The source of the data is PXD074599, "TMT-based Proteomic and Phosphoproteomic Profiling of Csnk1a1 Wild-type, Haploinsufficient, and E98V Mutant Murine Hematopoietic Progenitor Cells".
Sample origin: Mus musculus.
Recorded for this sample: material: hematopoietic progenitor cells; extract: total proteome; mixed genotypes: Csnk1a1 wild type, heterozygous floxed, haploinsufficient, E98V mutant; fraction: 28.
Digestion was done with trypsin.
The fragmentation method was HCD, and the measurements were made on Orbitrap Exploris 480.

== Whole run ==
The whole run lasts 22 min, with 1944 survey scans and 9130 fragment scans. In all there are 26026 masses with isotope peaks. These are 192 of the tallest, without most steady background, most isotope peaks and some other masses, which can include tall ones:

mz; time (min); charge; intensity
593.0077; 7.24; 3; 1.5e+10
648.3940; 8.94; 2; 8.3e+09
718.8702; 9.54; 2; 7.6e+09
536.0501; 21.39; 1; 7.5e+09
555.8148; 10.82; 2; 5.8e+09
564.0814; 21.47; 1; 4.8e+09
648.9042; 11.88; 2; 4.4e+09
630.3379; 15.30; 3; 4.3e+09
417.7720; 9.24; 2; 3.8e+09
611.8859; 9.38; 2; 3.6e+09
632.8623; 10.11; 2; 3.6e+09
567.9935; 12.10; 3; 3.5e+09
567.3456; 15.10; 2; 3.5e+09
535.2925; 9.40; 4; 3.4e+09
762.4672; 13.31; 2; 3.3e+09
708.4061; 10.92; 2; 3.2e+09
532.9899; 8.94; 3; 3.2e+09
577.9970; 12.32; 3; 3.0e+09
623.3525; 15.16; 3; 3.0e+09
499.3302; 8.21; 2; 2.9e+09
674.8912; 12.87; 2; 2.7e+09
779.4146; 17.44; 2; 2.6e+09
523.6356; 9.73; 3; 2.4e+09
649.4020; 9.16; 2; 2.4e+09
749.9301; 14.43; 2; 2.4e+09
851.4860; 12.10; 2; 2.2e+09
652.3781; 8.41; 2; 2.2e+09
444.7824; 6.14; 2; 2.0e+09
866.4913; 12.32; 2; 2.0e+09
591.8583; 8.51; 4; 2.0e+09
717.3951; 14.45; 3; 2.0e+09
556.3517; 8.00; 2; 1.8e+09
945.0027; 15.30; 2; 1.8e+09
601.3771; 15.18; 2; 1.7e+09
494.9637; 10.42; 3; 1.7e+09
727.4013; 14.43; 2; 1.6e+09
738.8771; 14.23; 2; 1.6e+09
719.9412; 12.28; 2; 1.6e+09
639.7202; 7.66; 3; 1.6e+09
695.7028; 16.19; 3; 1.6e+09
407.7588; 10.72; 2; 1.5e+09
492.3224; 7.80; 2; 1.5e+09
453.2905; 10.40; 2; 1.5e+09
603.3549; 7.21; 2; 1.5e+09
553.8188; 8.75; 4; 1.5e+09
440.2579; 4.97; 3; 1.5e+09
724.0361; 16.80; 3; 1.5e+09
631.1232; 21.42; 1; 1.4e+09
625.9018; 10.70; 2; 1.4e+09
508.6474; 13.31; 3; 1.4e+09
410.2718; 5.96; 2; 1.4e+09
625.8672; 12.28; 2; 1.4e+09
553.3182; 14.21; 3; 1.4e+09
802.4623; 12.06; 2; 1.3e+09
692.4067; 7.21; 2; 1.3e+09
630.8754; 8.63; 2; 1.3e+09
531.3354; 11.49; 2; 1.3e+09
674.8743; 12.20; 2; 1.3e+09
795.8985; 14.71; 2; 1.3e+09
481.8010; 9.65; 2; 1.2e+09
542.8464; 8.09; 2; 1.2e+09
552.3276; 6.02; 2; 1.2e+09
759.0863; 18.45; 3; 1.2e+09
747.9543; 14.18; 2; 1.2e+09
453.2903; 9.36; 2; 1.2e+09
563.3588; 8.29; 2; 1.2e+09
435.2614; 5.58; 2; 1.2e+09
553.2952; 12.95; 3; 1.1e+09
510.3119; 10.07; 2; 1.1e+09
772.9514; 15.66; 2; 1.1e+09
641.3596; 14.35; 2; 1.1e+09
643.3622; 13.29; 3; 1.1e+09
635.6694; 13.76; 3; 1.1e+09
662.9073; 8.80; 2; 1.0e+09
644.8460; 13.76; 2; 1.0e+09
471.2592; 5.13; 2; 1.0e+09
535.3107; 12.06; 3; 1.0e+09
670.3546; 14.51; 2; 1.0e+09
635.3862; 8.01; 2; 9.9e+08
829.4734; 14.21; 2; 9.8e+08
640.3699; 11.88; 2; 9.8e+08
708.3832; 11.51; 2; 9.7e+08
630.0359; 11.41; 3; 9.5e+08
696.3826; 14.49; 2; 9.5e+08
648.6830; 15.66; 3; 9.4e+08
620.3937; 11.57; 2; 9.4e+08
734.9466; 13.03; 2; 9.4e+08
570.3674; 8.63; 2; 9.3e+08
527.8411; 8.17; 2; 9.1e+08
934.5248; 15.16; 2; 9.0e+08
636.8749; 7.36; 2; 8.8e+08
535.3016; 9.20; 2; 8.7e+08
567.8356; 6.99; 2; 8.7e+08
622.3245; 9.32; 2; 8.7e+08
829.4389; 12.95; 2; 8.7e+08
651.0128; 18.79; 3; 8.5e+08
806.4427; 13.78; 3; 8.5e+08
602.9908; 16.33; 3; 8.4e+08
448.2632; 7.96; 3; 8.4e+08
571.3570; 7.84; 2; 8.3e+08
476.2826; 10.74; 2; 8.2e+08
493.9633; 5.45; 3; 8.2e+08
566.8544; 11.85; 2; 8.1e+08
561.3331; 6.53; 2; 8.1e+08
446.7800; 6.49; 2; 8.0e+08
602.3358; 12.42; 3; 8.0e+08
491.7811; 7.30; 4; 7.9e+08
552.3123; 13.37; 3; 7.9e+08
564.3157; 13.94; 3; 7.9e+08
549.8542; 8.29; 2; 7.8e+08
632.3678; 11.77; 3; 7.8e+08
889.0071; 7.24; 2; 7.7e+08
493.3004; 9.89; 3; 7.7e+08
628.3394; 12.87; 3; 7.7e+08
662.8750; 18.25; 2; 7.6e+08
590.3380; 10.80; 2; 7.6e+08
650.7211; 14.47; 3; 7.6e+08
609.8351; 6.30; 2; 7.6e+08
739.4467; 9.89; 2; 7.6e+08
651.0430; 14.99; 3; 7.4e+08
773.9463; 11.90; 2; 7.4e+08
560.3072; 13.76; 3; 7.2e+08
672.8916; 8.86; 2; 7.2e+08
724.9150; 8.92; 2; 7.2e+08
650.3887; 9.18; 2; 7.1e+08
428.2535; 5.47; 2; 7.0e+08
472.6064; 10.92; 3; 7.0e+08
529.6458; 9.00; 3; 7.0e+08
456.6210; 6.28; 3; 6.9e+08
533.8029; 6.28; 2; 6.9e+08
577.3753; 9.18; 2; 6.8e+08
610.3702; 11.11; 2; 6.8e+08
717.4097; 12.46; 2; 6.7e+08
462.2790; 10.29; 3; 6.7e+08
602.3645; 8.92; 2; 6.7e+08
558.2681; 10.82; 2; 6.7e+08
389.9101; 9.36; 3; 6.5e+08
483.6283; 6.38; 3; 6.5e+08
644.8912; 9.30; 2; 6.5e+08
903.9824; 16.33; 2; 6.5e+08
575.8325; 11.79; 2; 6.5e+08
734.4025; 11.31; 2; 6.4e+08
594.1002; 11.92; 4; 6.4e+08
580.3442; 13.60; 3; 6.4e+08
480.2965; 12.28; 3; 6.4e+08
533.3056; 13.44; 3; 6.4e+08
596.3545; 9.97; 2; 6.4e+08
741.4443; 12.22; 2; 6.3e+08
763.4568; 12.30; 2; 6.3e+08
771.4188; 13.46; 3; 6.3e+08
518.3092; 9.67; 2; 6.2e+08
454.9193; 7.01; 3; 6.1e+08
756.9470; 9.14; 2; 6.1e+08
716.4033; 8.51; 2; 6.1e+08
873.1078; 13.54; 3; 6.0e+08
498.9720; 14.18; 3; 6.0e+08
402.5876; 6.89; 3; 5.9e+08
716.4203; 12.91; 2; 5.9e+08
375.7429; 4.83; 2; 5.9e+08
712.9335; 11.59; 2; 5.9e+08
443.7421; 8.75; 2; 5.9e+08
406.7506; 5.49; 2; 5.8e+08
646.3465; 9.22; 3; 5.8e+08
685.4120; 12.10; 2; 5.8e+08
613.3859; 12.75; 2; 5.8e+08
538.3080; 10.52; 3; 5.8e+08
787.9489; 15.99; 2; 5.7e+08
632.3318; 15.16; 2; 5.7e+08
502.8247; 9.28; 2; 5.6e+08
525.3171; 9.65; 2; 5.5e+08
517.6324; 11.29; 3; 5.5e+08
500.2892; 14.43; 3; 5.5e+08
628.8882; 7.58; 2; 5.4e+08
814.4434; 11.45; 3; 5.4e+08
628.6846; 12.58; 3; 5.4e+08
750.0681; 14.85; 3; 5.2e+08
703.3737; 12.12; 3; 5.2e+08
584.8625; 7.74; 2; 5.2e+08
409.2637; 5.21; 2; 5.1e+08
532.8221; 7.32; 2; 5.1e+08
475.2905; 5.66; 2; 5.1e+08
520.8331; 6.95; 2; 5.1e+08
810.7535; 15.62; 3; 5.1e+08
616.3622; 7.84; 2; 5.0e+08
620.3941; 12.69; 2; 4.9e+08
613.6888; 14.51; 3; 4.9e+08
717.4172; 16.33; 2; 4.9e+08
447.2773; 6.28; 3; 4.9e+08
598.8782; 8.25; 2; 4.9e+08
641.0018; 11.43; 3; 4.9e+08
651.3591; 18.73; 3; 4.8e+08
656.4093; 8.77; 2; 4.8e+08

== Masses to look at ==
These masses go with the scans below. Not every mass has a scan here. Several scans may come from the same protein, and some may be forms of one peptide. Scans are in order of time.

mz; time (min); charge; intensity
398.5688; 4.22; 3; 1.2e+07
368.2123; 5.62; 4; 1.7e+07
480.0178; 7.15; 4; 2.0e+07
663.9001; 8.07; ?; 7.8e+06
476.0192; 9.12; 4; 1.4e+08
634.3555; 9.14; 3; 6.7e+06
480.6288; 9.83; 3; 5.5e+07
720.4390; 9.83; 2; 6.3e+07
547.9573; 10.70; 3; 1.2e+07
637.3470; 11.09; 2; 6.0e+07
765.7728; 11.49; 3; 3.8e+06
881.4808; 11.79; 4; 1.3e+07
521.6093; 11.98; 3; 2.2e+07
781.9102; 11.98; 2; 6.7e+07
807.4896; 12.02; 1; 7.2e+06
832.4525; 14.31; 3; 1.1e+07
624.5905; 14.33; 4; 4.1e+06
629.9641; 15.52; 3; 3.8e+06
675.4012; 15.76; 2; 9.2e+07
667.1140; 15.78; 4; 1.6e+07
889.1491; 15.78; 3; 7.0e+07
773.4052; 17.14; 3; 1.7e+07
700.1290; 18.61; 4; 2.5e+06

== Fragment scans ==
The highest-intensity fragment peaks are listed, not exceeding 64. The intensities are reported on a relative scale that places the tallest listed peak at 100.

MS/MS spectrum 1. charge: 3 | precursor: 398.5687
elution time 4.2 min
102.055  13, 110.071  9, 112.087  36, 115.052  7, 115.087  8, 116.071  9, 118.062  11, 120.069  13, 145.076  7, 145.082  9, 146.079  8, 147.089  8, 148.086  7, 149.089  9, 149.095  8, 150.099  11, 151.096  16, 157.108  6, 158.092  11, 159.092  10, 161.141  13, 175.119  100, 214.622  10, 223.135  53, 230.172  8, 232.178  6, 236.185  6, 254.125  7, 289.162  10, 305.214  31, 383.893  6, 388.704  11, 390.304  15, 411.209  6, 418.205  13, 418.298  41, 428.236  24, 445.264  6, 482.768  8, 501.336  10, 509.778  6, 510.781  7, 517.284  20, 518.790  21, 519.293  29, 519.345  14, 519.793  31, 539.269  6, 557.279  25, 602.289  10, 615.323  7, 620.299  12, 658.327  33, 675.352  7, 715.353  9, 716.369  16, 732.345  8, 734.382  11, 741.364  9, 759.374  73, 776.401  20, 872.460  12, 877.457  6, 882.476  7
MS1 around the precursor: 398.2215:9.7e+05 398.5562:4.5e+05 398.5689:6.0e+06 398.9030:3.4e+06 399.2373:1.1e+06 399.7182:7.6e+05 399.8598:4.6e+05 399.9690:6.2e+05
Candidates, best first:
#1 [TMTpro]-LTTENRR | highly likely
Explained peaks:
175.12 → y(1)
759.37 → y(6)-17
223.14 → y(3)^2
418.30 → b(1)
112.09 → R-17 immonium
658.33 → y(5)-17
305.21 → tag ion
557.28 → y(4)-17
428.24 → y(3)-17
776.40 → y(6)
390.30 → a(1)
519.35 → b(2)
102.06 → E immonium
388.70 → y(6)^2
158.09 → y(1)-17
501.34 → b(2)-18
214.62 → y(3)-17^2
675.35 → y(5)
157.11 → y(1)-18
445.26 → y(3)

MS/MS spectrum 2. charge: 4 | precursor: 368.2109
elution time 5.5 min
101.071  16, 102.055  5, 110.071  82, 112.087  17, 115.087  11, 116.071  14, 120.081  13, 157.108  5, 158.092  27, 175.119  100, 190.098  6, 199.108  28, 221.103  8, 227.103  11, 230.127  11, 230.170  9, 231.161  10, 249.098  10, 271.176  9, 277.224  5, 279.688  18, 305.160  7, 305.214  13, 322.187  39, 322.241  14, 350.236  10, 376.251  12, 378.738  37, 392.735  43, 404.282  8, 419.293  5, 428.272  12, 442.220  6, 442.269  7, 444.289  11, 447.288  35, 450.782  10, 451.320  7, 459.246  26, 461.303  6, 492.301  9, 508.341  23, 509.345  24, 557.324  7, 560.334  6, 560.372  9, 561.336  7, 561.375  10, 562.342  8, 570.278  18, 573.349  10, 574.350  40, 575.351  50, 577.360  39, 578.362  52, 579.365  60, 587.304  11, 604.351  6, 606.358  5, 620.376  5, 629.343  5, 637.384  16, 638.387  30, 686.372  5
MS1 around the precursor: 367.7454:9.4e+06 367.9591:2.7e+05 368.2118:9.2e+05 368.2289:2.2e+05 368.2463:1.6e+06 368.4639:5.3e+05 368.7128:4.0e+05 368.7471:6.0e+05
Candidates, best first:
#1 [TMTpro]-RPPEVQHFR | almost certain
Explained peaks:
175.12 → y(1)
110.07 → H immonium
392.74 → b(4)^2
322.19 → y(2)
158.09 → y(1)-17
459.25 → y(3)
279.69 → b(2)^2
570.28 → y(4)-17
112.09 → R-17 immonium
101.07 → Q immonium
120.08 → F immonium
305.21 → tag ion
230.13 → y(3)^2
587.30 → y(4)
231.16 → b(1)^2
271.18 → b(2)-17^2
442.27 → b(5)^2
305.16 → y(2)-17
442.22 → y(3)-17
157.11 → y(1)-18
686.37 → y(5)
102.06 → E immonium

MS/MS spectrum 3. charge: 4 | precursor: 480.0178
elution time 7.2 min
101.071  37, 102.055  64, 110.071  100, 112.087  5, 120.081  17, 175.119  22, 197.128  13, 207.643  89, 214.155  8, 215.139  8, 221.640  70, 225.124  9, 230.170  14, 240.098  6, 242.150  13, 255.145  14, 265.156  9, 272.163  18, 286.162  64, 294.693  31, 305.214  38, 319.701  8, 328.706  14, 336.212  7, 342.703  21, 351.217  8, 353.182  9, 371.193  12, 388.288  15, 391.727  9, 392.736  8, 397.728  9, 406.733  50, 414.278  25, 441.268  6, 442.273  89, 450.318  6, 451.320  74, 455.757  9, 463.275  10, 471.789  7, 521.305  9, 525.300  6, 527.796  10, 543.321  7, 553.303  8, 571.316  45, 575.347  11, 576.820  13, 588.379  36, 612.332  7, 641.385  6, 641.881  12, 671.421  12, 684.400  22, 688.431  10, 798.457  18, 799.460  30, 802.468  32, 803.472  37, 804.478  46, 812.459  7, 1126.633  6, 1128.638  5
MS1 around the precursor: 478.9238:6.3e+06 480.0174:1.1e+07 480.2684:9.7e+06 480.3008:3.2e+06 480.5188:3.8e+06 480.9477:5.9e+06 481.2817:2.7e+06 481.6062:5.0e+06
Candidates, best first:
#1 [TMTpro]-HELQLEQM[Oxidation]HK[TMTpro] | almost certain
Explained peaks:
110.07 → H immonium
442.27 → b(1)
451.32 → y(1)
221.64 → b(1)^2
286.16 → b(2)^2
102.06 → E immonium
406.73 → b(4)^2
571.32 → b(2)
305.21 → tag ion
101.07 → Q immonium
588.38 → y(2)
294.69 → y(2)^2
414.28 → a(1)
684.40 → b(3)
342.70 → b(3)^2
242.15 → int(LQ)
671.42 → y(3)-64
371.19 → int(ELQ)
463.28 → b(5)^2
527.80 → b(6)^2
521.31 → y(6)-64^2
353.18 → int(ELQ-18)
397.73 → b(4)-18^2
214.16 → int(LQ-28)
553.30 → y(6)^2
812.46 → b(4)
543.32 → a(2)

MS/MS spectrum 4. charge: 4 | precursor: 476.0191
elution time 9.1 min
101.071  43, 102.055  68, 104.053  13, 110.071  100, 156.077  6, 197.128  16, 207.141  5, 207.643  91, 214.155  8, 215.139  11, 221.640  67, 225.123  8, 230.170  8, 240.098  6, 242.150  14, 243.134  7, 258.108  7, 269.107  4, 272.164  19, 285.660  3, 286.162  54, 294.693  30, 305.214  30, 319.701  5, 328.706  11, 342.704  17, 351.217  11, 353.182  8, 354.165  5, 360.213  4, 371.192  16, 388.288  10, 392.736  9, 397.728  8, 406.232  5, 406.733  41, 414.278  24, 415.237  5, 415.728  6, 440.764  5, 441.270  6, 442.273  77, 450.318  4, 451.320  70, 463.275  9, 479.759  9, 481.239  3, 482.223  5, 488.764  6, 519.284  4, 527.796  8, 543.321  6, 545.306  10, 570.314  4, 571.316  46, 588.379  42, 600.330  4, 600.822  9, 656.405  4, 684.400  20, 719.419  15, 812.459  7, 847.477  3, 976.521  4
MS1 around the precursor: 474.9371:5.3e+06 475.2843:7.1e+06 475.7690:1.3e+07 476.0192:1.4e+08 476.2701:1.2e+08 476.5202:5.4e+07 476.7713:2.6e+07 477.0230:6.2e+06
Compared with scan 3, the neutral mass is about 15.99 Da lighter. Recurring here: that scan's b(3)^2, b(4), b(4)^2, b(5)^2, b(6)^2, y(1), y(2) and y(2)^2. Moved by the same mass, divided by the ion's charge: scan 3's y(6)^2 to 545.31.
Candidates, best first:
#1 [TMTpro]-HELQLEQMHK[TMTpro] | almost certain
Explained peaks:
110.07 → H immonium
442.27 → b(1)
451.32 → y(1)
102.06 → E immonium
221.64 → b(1)^2
286.16 → b(2)^2
571.32 → b(2)
101.07 → Q immonium
588.38 → y(2)
406.73 → b(4)^2
305.21 → tag ion
294.69 → y(2)^2
414.28 → a(1)
684.40 → b(3)
342.70 → b(3)^2
371.19 → int(ELQ)
719.42 → y(3)
242.15 → int(LQ)
104.05 → M immonium
215.14 → int(EL-28)
545.31 → y(6)^2
463.28 → b(5)^2
600.82 → y(7)-17^2
479.76 → y(5)-18^2
214.16 → int(LQ-28)
225.12 → int(EL-18)
353.18 → int(ELQ-18)
397.73 → b(4)-18^2
527.80 → b(6)^2
243.13 → int(EL)
812.46 → b(4)
258.11 → int(EQ)
543.32 → a(2)
240.10 → int(EQ-18)
488.76 → y(5)^2
415.73 → y(4)-17^2
360.21 → y(3)^2
976.52 → y(5)
656.41 → a(3)
519.28 → b(6)-17^2
600.33 → y(7)-18^2
269.11 → int(MH)
847.48 → y(4)

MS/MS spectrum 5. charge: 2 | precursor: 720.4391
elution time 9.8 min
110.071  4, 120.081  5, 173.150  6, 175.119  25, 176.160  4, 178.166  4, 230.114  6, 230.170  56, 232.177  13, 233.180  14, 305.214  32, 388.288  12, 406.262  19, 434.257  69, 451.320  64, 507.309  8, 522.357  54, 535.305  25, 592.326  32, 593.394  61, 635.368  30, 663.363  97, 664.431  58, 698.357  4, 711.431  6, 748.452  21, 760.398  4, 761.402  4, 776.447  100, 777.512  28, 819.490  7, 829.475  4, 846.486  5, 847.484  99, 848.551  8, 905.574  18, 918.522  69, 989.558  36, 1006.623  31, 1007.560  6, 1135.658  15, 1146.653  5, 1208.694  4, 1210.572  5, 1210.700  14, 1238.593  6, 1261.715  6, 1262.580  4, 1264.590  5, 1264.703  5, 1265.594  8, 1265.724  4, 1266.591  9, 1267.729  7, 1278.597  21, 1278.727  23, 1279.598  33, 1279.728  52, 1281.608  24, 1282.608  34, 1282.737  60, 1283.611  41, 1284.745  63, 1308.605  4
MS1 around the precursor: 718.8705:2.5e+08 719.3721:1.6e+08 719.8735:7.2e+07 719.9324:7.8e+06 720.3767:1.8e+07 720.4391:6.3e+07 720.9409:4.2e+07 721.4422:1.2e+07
Candidates, best first:
#1 [TMTpro]-ETGALAAAK[TMTpro] | almost certain
Explained peaks:
776.45 → b(5)
847.48 → b(6)
663.36 → b(4)
918.52 → b(7)
434.26 → b(1)
451.32 → y(1)
593.39 → y(3)
664.43 → y(4)
522.36 → y(2)
989.56 → b(8)
305.21 → tag ion
592.33 → b(3)
1006.62 → y(8)
635.37 → a(4)
777.51 → y(5)
535.31 → b(2)
748.45 → a(5)
406.26 → a(1)
905.57 → y(7)
848.55 → y(6)
507.31 → a(2)
819.49 → a(6)
711.43 → p-18^2
230.11 → int(TGA)
829.48 → b(6)-18

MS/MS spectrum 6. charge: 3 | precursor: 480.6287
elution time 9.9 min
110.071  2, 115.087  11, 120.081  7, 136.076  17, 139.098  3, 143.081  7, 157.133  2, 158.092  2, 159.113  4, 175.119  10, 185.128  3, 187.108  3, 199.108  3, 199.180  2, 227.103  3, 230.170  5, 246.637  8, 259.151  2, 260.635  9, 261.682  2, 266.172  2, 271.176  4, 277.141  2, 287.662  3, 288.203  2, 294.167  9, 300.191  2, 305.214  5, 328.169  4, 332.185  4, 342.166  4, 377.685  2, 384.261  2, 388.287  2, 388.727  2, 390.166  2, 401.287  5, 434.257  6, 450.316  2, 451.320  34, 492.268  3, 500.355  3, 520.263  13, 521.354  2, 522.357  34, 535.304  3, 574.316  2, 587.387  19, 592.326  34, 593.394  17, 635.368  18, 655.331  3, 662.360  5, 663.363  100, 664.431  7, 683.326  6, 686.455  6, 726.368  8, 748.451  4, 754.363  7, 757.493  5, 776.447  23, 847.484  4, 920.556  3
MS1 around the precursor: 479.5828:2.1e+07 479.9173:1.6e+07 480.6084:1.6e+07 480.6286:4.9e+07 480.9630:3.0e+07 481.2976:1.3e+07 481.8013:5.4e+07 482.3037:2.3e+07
Same neutral mass as scan 5, in a different charge state and at about the same time. Shared peaks include that scan's b(3), b(4), b(5), b(6), y(1), y(2), y(3) and y(4).
Candidates, best first:
#1 [TMTpro]-ETGALAAAK[TMTpro] | almost certain
Explained peaks:
663.36 → b(4)
592.33 → b(3)
451.32 → y(1)
522.36 → y(2)
776.45 → b(5)
635.37 → a(4)
593.39 → y(3)
115.09 → int(AA-28)
664.43 → y(4)
143.08 → int(AA)
434.26 → b(1)
305.21 → tag ion
748.45 → a(5)
847.48 → b(6)
535.30 → b(2)
185.13 → int(AL)
574.32 → b(3)-18
157.13 → int(AL-28)
261.68 → y(2)^2

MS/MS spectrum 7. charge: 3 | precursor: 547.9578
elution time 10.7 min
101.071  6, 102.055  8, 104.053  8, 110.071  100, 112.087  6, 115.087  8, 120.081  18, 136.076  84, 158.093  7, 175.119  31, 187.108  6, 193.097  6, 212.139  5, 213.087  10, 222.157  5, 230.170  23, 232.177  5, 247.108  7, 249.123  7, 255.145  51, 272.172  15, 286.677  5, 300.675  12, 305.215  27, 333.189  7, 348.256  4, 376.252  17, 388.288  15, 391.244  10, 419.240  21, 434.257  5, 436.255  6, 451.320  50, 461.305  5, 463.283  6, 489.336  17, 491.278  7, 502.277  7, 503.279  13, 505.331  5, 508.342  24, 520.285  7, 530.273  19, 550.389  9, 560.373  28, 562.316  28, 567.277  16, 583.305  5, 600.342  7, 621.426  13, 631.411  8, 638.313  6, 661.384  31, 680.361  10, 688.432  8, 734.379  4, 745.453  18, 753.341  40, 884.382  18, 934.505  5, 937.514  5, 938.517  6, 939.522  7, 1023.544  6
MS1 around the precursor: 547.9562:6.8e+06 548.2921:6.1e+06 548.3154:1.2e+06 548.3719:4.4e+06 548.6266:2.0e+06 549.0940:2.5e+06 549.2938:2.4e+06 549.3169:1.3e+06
Candidates, best first:
#1 [TMTpro]-MSDDMHLGK[TMTpro] | almost certain
Explained peaks:
110.07 → H immonium
451.32 → y(1)
753.34 → b(4)
305.22 → tag ion
508.34 → y(2)
884.38 → b(5)
621.43 → y(3)
104.05 → M immonium
638.31 → b(3)
436.26 → b(1)

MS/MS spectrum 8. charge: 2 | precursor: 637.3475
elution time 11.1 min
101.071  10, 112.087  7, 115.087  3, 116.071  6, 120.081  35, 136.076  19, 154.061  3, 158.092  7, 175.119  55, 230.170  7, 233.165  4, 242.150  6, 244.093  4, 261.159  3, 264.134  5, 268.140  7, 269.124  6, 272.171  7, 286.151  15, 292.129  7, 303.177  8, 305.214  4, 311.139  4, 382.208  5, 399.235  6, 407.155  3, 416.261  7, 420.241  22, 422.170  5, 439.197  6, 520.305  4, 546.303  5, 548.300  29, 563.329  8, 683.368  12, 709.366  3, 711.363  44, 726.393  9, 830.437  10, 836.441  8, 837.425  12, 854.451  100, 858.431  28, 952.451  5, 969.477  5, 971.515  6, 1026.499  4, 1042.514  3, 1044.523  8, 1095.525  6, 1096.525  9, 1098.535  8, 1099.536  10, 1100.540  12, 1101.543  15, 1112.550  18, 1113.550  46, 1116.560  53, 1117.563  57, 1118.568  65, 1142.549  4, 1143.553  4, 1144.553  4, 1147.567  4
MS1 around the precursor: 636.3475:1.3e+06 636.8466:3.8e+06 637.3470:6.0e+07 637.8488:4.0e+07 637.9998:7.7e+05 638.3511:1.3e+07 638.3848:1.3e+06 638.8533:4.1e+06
Candidates, best first:
#1 [TMTpro]-DQYFLQR | almost certain
Explained peaks:
854.45 → y(6)
175.12 → y(1)
711.36 → b(3)
120.08 → F immonium
548.30 → b(2)
858.43 → b(4)
420.24 → b(1)
136.08 → Y immonium
286.15 → y(2)-17
837.43 → y(6)-17
683.37 → a(3)
101.07 → Q immonium
830.44 → a(4)
726.39 → y(5)
303.18 → y(2)
563.33 → y(4)
158.09 → y(1)-17
416.26 → y(3)
112.09 → R-17 immonium
292.13 → int(QY)
439.20 → int(QYF)
971.52 → b(5)
399.24 → y(3)-17
242.15 → int(LQ)
264.13 → int(QY-28)
546.30 → y(4)-17
305.21 → tag ion
233.17 → int(FL-28)
311.14 → int(YF)
520.31 → a(2)
709.37 → y(5)-17
261.16 → int(FL)

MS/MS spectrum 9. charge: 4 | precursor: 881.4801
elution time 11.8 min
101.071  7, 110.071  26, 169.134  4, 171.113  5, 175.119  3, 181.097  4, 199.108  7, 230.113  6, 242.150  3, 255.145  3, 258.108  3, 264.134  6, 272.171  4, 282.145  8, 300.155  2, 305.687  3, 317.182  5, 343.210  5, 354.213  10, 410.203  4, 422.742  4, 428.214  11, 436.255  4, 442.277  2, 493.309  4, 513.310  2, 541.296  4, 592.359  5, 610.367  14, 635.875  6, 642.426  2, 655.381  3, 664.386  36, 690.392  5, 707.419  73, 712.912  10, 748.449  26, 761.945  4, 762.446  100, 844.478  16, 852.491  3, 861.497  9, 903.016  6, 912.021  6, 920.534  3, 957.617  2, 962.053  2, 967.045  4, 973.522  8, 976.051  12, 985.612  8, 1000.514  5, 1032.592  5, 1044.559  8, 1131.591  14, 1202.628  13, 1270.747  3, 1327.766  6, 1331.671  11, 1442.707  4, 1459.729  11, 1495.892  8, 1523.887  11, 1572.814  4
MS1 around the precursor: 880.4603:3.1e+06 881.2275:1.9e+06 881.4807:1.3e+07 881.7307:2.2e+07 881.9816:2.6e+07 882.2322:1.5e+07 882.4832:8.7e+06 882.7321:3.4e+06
Candidates, best first:
#1 [TMTpro]-VRVPTQPTSGPVPTTQIQEASAEHPPAVAPR | almost certain
Explained peaks:
762.45 → b(12)^2
707.42 → y(7)
664.39 → b(10)^2
110.07 → H immonium
844.48 → y(8)
610.37 → y(6)
1131.59 → y(11)
1202.63 → y(12)
976.05 → b(16)^2
428.21 → int(TQPT)
1331.67 → y(13)
1459.73 → y(14)
1523.89 → b(12)
354.21 → y(7)^2
712.91 → b(11)^2
861.50 → b(14)^2
1495.89 → a(12)
985.61 → b(6)
282.15 → int(PTT-18)
1044.56 → y(10)
973.52 → y(9)
101.07 → Q immonium
199.11 → int(PT)
1327.77 → b(10)
903.02 → b(15)-18^2
912.02 → b(15)^2
230.11 → int(TQ)
635.88 → b(9)^2
690.39 → y(7)-17
1032.59 → b(17)^2
1000.51 → y(19)^2
171.11 → int(AV)
343.21 → y(3)
592.36 → b(8)^2
272.17 → y(2)
181.10 → int(PT-18)
967.05 → b(16)-18^2
493.31 → b(6)^2
541.30 → int(PTTQI)
1442.71 → y(14)-17
1572.81 → y(15)
422.74 → y(8)^2
436.26 → int(PPAVA)
655.38 → b(10)-18^2
305.69 → y(6)^2
175.12 → y(1)
258.11 → int(QE)
242.15 → int(QI)
255.15 → y(2)-17
852.49 → b(14)-18^2
1270.75 → b(9)
642.43 → b(3)-17
957.62 → a(6)
513.31 → y(5)
442.28 → y(4)
300.16 → int(PTT)

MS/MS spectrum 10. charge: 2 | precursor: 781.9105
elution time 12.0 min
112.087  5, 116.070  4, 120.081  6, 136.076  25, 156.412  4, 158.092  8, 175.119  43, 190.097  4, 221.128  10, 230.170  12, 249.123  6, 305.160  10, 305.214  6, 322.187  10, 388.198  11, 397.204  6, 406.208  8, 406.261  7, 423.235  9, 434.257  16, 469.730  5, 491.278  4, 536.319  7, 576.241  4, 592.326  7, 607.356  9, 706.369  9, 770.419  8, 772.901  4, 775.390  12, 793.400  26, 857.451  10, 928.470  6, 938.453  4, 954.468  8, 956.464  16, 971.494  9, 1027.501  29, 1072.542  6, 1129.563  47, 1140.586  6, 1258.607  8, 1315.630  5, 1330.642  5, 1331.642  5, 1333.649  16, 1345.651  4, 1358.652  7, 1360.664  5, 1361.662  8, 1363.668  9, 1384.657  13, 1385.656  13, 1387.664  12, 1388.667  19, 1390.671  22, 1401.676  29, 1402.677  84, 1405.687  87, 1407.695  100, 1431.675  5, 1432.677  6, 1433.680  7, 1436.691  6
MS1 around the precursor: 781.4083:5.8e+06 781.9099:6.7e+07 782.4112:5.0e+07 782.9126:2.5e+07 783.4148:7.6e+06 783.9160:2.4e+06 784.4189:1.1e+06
Candidates, best first:
#1 [TMTpro]-EGTNSYAITFR | almost certain
Explained peaks:
1129.56 → y(10)
175.12 → y(1)
1027.50 → b(7)
793.40 → b(5)
136.08 → Y immonium
956.46 → b(6)
434.26 → b(1)
775.39 → b(5)-18
305.16 → y(2)-17
857.45 → y(7)
322.19 → y(2)
971.49 → y(8)
706.37 → b(4)
607.36 → y(5)
423.24 → y(3)
770.42 → y(6)
158.09 → y(1)-17
406.21 → y(3)-17
954.47 → y(8)-17
536.32 → y(4)
592.33 → b(3)
406.26 → a(1)
120.08 → F immonium
928.47 → a(6)
305.21 → tag ion
1140.59 → b(8)
1072.54 → y(9)
112.09 → R-17 immonium
938.45 → b(6)-18
772.90 → p-18^2
491.28 → b(2)

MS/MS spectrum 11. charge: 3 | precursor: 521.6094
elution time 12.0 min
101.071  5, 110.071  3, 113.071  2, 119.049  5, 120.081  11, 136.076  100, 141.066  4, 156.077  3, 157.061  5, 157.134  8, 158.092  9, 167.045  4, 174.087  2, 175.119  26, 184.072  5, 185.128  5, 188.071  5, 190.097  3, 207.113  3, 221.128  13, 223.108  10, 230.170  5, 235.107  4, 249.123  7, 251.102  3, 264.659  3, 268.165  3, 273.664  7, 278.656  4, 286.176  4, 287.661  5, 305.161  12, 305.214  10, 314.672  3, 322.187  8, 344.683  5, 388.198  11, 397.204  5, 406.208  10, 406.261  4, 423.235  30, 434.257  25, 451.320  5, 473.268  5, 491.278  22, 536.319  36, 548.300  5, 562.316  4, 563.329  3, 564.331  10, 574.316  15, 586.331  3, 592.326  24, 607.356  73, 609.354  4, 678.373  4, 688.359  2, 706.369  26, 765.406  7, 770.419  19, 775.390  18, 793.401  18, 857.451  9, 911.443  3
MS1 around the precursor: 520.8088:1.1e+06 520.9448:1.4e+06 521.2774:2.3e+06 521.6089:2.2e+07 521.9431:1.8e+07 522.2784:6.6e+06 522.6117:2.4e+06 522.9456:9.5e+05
The same neutral mass as scan 10, at another charge and at about the same time. Recurring here: scan 10's b(5), y(1), y(2), y(3), y(4), y(5), y(6) and y(7).
Candidates, best first:
#1 [TMTpro]-EGTNSYAITFR | almost certain
Explained peaks:
136.08 → Y immonium
607.36 → y(5)
536.32 → y(4)
423.24 → y(3)
175.12 → y(1)
706.37 → b(4)
434.26 → b(1)
592.33 → b(3)
491.28 → b(2)
770.42 → y(6)
775.39 → b(5)-18
793.40 → b(5)
574.32 → b(3)-18
221.13 → int(TF-28)
305.16 → y(2)-17
120.08 → F immonium
223.11 → int(SY-28)
564.33 → a(3)
305.21 → tag ion
406.21 → y(3)-17
857.45 → y(7)
158.09 → y(1)-17
157.13 → int(AI-28)
322.19 → y(2)
249.12 → int(TF)
765.41 → a(5)
185.13 → int(AI)
473.27 → b(2)-18
406.26 → a(1)
678.37 → a(4)
235.11 → int(YA)
286.18 → int(AIT)
207.11 → int(YA-28)
251.10 → int(SY)
268.17 → int(AIT-18)
688.36 → b(4)-18

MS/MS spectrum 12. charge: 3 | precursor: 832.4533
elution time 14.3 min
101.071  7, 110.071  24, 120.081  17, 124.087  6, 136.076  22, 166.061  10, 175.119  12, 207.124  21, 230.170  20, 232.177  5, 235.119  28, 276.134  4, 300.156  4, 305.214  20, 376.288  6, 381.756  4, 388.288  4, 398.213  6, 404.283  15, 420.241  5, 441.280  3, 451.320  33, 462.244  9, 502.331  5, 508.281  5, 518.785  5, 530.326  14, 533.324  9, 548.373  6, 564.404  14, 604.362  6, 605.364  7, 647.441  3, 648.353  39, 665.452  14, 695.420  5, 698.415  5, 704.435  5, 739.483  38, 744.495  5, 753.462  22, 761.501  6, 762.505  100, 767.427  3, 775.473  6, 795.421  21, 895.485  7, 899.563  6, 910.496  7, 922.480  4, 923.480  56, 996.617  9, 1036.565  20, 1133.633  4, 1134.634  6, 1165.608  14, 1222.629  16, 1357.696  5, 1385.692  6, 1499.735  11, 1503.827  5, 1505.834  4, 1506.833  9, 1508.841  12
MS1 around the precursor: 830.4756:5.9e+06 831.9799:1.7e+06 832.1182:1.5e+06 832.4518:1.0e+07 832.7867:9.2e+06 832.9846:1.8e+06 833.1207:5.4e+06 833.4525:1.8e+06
Candidates, best first:
#1 [TMTpro]-VEDFQIEGYNPHPTIK[TMTpro] | almost certain
Explained peaks:
762.51 → y(4)
923.48 → b(5)
648.35 → b(3)
451.32 → y(1)
235.12 → int(PH)
110.07 → H immonium
136.08 → Y immonium
207.12 → int(PH-28)
795.42 → b(4)
305.21 → tag ion
1036.57 → b(6)
120.08 → F immonium
1222.63 → b(8)
404.28 → b(1)
564.40 → y(2)
1165.61 → b(7)
665.45 → y(3)
1499.74 → b(10)
996.62 → y(6)
533.32 → b(2)
101.07 → Q immonium
895.49 → a(5)
1385.69 → b(9)
376.29 → a(1)
899.56 → y(5)
744.50 → y(4)-18
1357.70 → a(9)
300.16 → int(IEG)
381.76 → y(4)^2
276.13 → int(FQ)
441.28 → y(5)-18^2
647.44 → y(3)-18
767.43 → a(4)

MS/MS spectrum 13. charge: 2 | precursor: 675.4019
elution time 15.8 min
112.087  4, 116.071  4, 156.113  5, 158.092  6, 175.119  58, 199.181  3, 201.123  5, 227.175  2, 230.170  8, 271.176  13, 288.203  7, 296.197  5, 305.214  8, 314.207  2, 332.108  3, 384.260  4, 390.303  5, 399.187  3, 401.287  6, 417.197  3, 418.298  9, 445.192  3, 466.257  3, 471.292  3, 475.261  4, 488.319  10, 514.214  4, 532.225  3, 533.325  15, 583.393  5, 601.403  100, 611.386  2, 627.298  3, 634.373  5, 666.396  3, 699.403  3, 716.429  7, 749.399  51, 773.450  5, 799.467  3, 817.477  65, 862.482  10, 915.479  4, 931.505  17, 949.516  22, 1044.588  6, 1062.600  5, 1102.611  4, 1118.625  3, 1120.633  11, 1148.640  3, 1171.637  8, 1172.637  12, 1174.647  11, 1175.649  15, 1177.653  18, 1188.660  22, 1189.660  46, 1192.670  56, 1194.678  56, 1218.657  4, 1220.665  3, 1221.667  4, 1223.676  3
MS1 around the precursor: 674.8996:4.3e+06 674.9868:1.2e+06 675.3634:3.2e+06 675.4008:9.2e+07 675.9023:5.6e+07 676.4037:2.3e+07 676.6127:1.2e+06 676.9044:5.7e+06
Candidates, best first:
#1 [TMTpro]-LDTDISLIR | almost certain
Explained peaks:
601.40 → y(5)
817.48 → y(7)
175.12 → y(1)
749.40 → b(4)
949.52 → b(6)
931.51 → b(6)-18
533.33 → b(2)
271.18 → y(2)-17
862.48 → b(5)
488.32 → y(4)
418.30 → b(1)
305.21 → tag ion
288.20 → y(2)
716.43 → y(6)
158.09 → y(1)-17
1044.59 → b(7)-18
401.29 → y(3)
634.37 → b(3)
296.20 → int(ISL-18)
390.30 → a(1)
583.39 → y(5)-18
1062.60 → b(7)
201.12 → int(IS)
915.48 → y(8)-17
112.09 → R-17 immonium
384.26 → y(3)-17
699.40 → y(6)-17
417.20 → int(TDIS)
799.47 → y(7)-18
666.40 → p-18^2
332.11 → int(DTD)
471.29 → y(4)-17
445.19 → int(DTDI)
199.18 → int(LI-28)
314.21 → int(ISL)
227.18 → int(LI)

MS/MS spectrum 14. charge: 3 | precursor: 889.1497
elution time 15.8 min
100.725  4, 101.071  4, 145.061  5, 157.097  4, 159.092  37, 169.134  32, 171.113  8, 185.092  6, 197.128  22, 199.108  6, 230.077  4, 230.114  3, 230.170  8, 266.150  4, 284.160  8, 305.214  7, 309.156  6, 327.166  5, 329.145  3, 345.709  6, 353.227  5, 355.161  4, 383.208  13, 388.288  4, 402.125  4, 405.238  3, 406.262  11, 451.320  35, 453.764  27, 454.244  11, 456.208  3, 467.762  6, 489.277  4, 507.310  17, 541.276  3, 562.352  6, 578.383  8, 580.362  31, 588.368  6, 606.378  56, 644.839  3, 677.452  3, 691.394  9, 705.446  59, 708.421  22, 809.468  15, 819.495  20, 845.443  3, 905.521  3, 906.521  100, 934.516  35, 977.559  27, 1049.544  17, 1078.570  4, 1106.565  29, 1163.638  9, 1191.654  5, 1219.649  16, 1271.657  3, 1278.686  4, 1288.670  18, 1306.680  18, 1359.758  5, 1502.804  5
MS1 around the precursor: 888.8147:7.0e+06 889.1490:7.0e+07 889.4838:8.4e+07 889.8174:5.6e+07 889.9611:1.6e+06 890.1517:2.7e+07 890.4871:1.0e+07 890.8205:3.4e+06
Candidates, best first:
#1 [TMTpro]-TTVVNDN[Deamidated]GLSPVWAPTQEK[TMTpro] | almost certain
Explained peaks:
906.52 → y(5)
705.45 → b(4)
606.38 → b(3)
159.09 → W immonium
451.32 → y(1)
934.52 → b(6)
169.13 → int(PV-28)
580.36 → y(2)
1106.57 → b(8)
977.56 → y(6)
453.76 → y(5)^2
708.42 → y(3)
197.13 → int(PV)
819.50 → b(5)
1306.68 → b(10)
1288.67 → b(10)-18
507.31 → b(2)
1049.54 → b(7)
1219.65 → b(9)
809.47 → y(4)
383.21 → int(PVW)
406.26 → b(1)
454.24 → int(PVWA)
1163.64 → y(7)
691.39 → y(3)-17
171.11 → int(GL)
578.38 → a(3)
284.16 → int(SPV)
305.21 → tag ion
345.71 → y(3)-18^2
562.35 → y(2)-18
588.37 → b(3)-18
185.09 → int(SP)
199.11 → int(PT)
309.16 → int(PTQ-18)
1359.76 → y(9)
1191.65 → a(9)
327.17 → int(PTQ)
1502.80 → b(12)
489.28 → y(6)^2
230.08 → int(ND)
1278.69 → a(10)
1078.57 → a(8)
101.07 → Q immonium
266.15 → int(SPV-18)
402.13 → int(NDN[Deamidated]G)
157.10 → int(SP-28)
405.24 → y(4)^2
677.45 → a(4)
230.11 → int(TQ)
456.21 → int(PTQE)
329.15 → int(VND)

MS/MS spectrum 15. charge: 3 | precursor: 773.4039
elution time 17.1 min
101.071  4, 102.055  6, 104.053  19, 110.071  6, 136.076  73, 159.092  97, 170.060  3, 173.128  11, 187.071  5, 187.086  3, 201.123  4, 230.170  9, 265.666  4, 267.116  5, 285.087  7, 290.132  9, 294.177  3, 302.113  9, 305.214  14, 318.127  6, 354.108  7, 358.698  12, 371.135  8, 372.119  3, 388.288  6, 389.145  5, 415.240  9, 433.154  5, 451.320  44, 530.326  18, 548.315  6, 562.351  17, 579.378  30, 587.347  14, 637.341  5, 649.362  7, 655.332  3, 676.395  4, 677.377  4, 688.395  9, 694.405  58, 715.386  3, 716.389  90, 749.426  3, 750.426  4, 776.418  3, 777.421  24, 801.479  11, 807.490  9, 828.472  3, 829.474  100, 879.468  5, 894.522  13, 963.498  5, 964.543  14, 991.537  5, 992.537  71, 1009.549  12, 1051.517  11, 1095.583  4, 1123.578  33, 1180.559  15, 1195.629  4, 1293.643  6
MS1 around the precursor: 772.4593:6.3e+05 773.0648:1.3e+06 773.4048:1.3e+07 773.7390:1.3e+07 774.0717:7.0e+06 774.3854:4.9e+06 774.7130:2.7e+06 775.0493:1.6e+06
Candidates, best first:
#1 [TMTpro]-PQGELYMWDSIDQK[TMTpro] | almost certain
Explained peaks:
829.47 → b(5)
159.09 → W immonium
716.39 → b(4)
136.08 → Y immonium
992.54 → b(6)
694.41 → y(3)
451.32 → y(1)
1123.58 → b(7)
579.38 → y(2)
104.05 → M immonium
530.33 → b(2)
562.35 → y(2)-17
305.21 → tag ion
964.54 → a(6)
587.35 → b(3)
894.52 → y(5)
1009.55 → y(6)
801.48 → a(5)
173.13 → int(SI-28)
302.11 → int(WD)
807.49 → y(4)
688.40 → a(4)
290.13 → int(MW-28)
371.14 → int(WDS-18)
318.13 → int(MW)
102.06 → E immonium
433.15 → int(MWD)
991.54 → y(6)-18
389.15 → int(WDS)
187.07 → int(GE)
1095.58 → a(7)
101.07 → Q immonium
677.38 → y(3)-17
1195.63 → y(7)
201.12 → int(SI)
676.40 → y(3)-18

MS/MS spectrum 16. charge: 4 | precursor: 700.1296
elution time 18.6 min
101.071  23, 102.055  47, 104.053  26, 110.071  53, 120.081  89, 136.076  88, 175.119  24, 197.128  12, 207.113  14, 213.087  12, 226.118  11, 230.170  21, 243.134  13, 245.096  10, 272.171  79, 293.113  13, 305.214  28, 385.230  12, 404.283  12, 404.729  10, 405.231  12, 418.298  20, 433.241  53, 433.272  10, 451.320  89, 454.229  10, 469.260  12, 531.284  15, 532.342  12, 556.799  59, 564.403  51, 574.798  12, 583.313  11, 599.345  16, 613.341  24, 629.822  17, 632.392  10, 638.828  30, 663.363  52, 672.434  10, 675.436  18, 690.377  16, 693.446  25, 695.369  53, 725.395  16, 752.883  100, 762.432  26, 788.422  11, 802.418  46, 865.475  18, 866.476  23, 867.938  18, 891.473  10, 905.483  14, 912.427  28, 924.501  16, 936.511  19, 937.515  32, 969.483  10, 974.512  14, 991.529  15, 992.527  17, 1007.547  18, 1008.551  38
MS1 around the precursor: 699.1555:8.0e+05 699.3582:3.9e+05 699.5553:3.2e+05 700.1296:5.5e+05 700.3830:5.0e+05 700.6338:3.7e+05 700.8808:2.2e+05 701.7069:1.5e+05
Candidates, best first:
#1 [TMTpro]-LFETEHSQLDVMEQLELK[TMTpro] | almost certain
Explained peaks:
752.88 → b(10)^2
120.08 → F immonium
451.32 → y(1)
110.07 → H immonium
695.37 → b(9)^2
564.40 → y(2)
102.06 → E immonium
802.42 → b(11)^2
638.83 → b(8)^2
305.21 → tag ion
104.05 → M immonium
693.45 → y(3)
101.07 → Q immonium
418.30 → b(1)
867.94 → b(12)^2
675.44 → y(3)-18
629.82 → b(8)-18^2
924.50 → b(5)
531.28 → b(6)^2
243.13 → int(LE)
574.80 → b(7)^2

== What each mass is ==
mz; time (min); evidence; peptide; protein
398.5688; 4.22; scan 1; [TMTpro]-LTTENRR; Stk10
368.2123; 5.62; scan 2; [TMTpro]-RPPEVQHFR; Ehmt2
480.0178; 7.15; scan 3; [TMTpro]-HELQLEQM[Oxidation]HK[TMTpro]; Stk10
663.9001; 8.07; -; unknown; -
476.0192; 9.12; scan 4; [TMTpro]-HELQLEQMHK[TMTpro]; Stk10
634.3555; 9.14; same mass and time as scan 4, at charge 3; [TMTpro]-HELQLEQMHK[TMTpro]; Stk10
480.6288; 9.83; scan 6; [TMTpro]-ETGALAAAK[TMTpro]; Stk10
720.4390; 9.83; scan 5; [TMTpro]-ETGALAAAK[TMTpro]; Stk10
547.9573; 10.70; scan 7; [TMTpro]-MSDDMHLGK[TMTpro]; Ehmt2
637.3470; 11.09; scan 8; [TMTpro]-DQYFLQR; Stk10
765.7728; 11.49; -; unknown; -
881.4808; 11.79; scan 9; [TMTpro]-VRVPTQPTSGPVPTTQIQEASAEHPPAVAPR; Ndufv3
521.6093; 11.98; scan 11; [TMTpro]-EGTNSYAITFR; Plcg2
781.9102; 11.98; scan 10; [TMTpro]-EGTNSYAITFR; Plcg2
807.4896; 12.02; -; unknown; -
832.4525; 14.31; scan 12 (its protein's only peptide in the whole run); [TMTpro]-VEDFQIEGYNPHPTIK[TMTpro]; Tyms (rests on one peptide)
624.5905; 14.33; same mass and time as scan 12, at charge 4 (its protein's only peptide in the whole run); [TMTpro]-VEDFQIEGYNPHPTIK[TMTpro]; Tyms (rests on one peptide)
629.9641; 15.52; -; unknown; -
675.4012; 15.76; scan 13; [TMTpro]-LDTDISLIR; Nelfcd
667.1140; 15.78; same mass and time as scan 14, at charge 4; [TMTpro]-TTVVNDN[Deamidated]GLSPVWAPTQEK[TMTpro]; Plcg2
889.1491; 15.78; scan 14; [TMTpro]-TTVVNDN[Deamidated]GLSPVWAPTQEK[TMTpro]; Plcg2
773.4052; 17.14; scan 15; [TMTpro]-PQGELYMWDSIDQK[TMTpro]; Plcg2
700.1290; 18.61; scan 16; [TMTpro]-LFETEHSQLDVMEQLELK[TMTpro]; Nelfcd

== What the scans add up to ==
- Scans 1, 3, 4, 5, 6 and 8: 4 peptides of Serine/threonine-protein kinase 10 (Stk10, O55098). These scans cover residues 57-65, 586-595, 712-718 and 763-769 of its 966 residues.
- Scans 2 and 7: 2 peptides of Histone-lysine N-methyltransferase EHMT2 (Ehmt2, Q9Z148). These scans cover residues 255-272 of its 1263 residues.
- Scans 10, 11, 14 and 15: 3 peptides of 1-phosphatidylinositol 4,5-bisphosphate phosphodiesterase gamma-2 (Plcg2, Q8CIH5). These scans cover residues 477-490, 675-685 and 1101-1119 of its 1265 residues.
- Scans 13 and 16: 2 peptides of Negative elongation factor D (Nelfcd, Q922L6). These scans cover residues 477-494 and 524-532 of its 591 residues.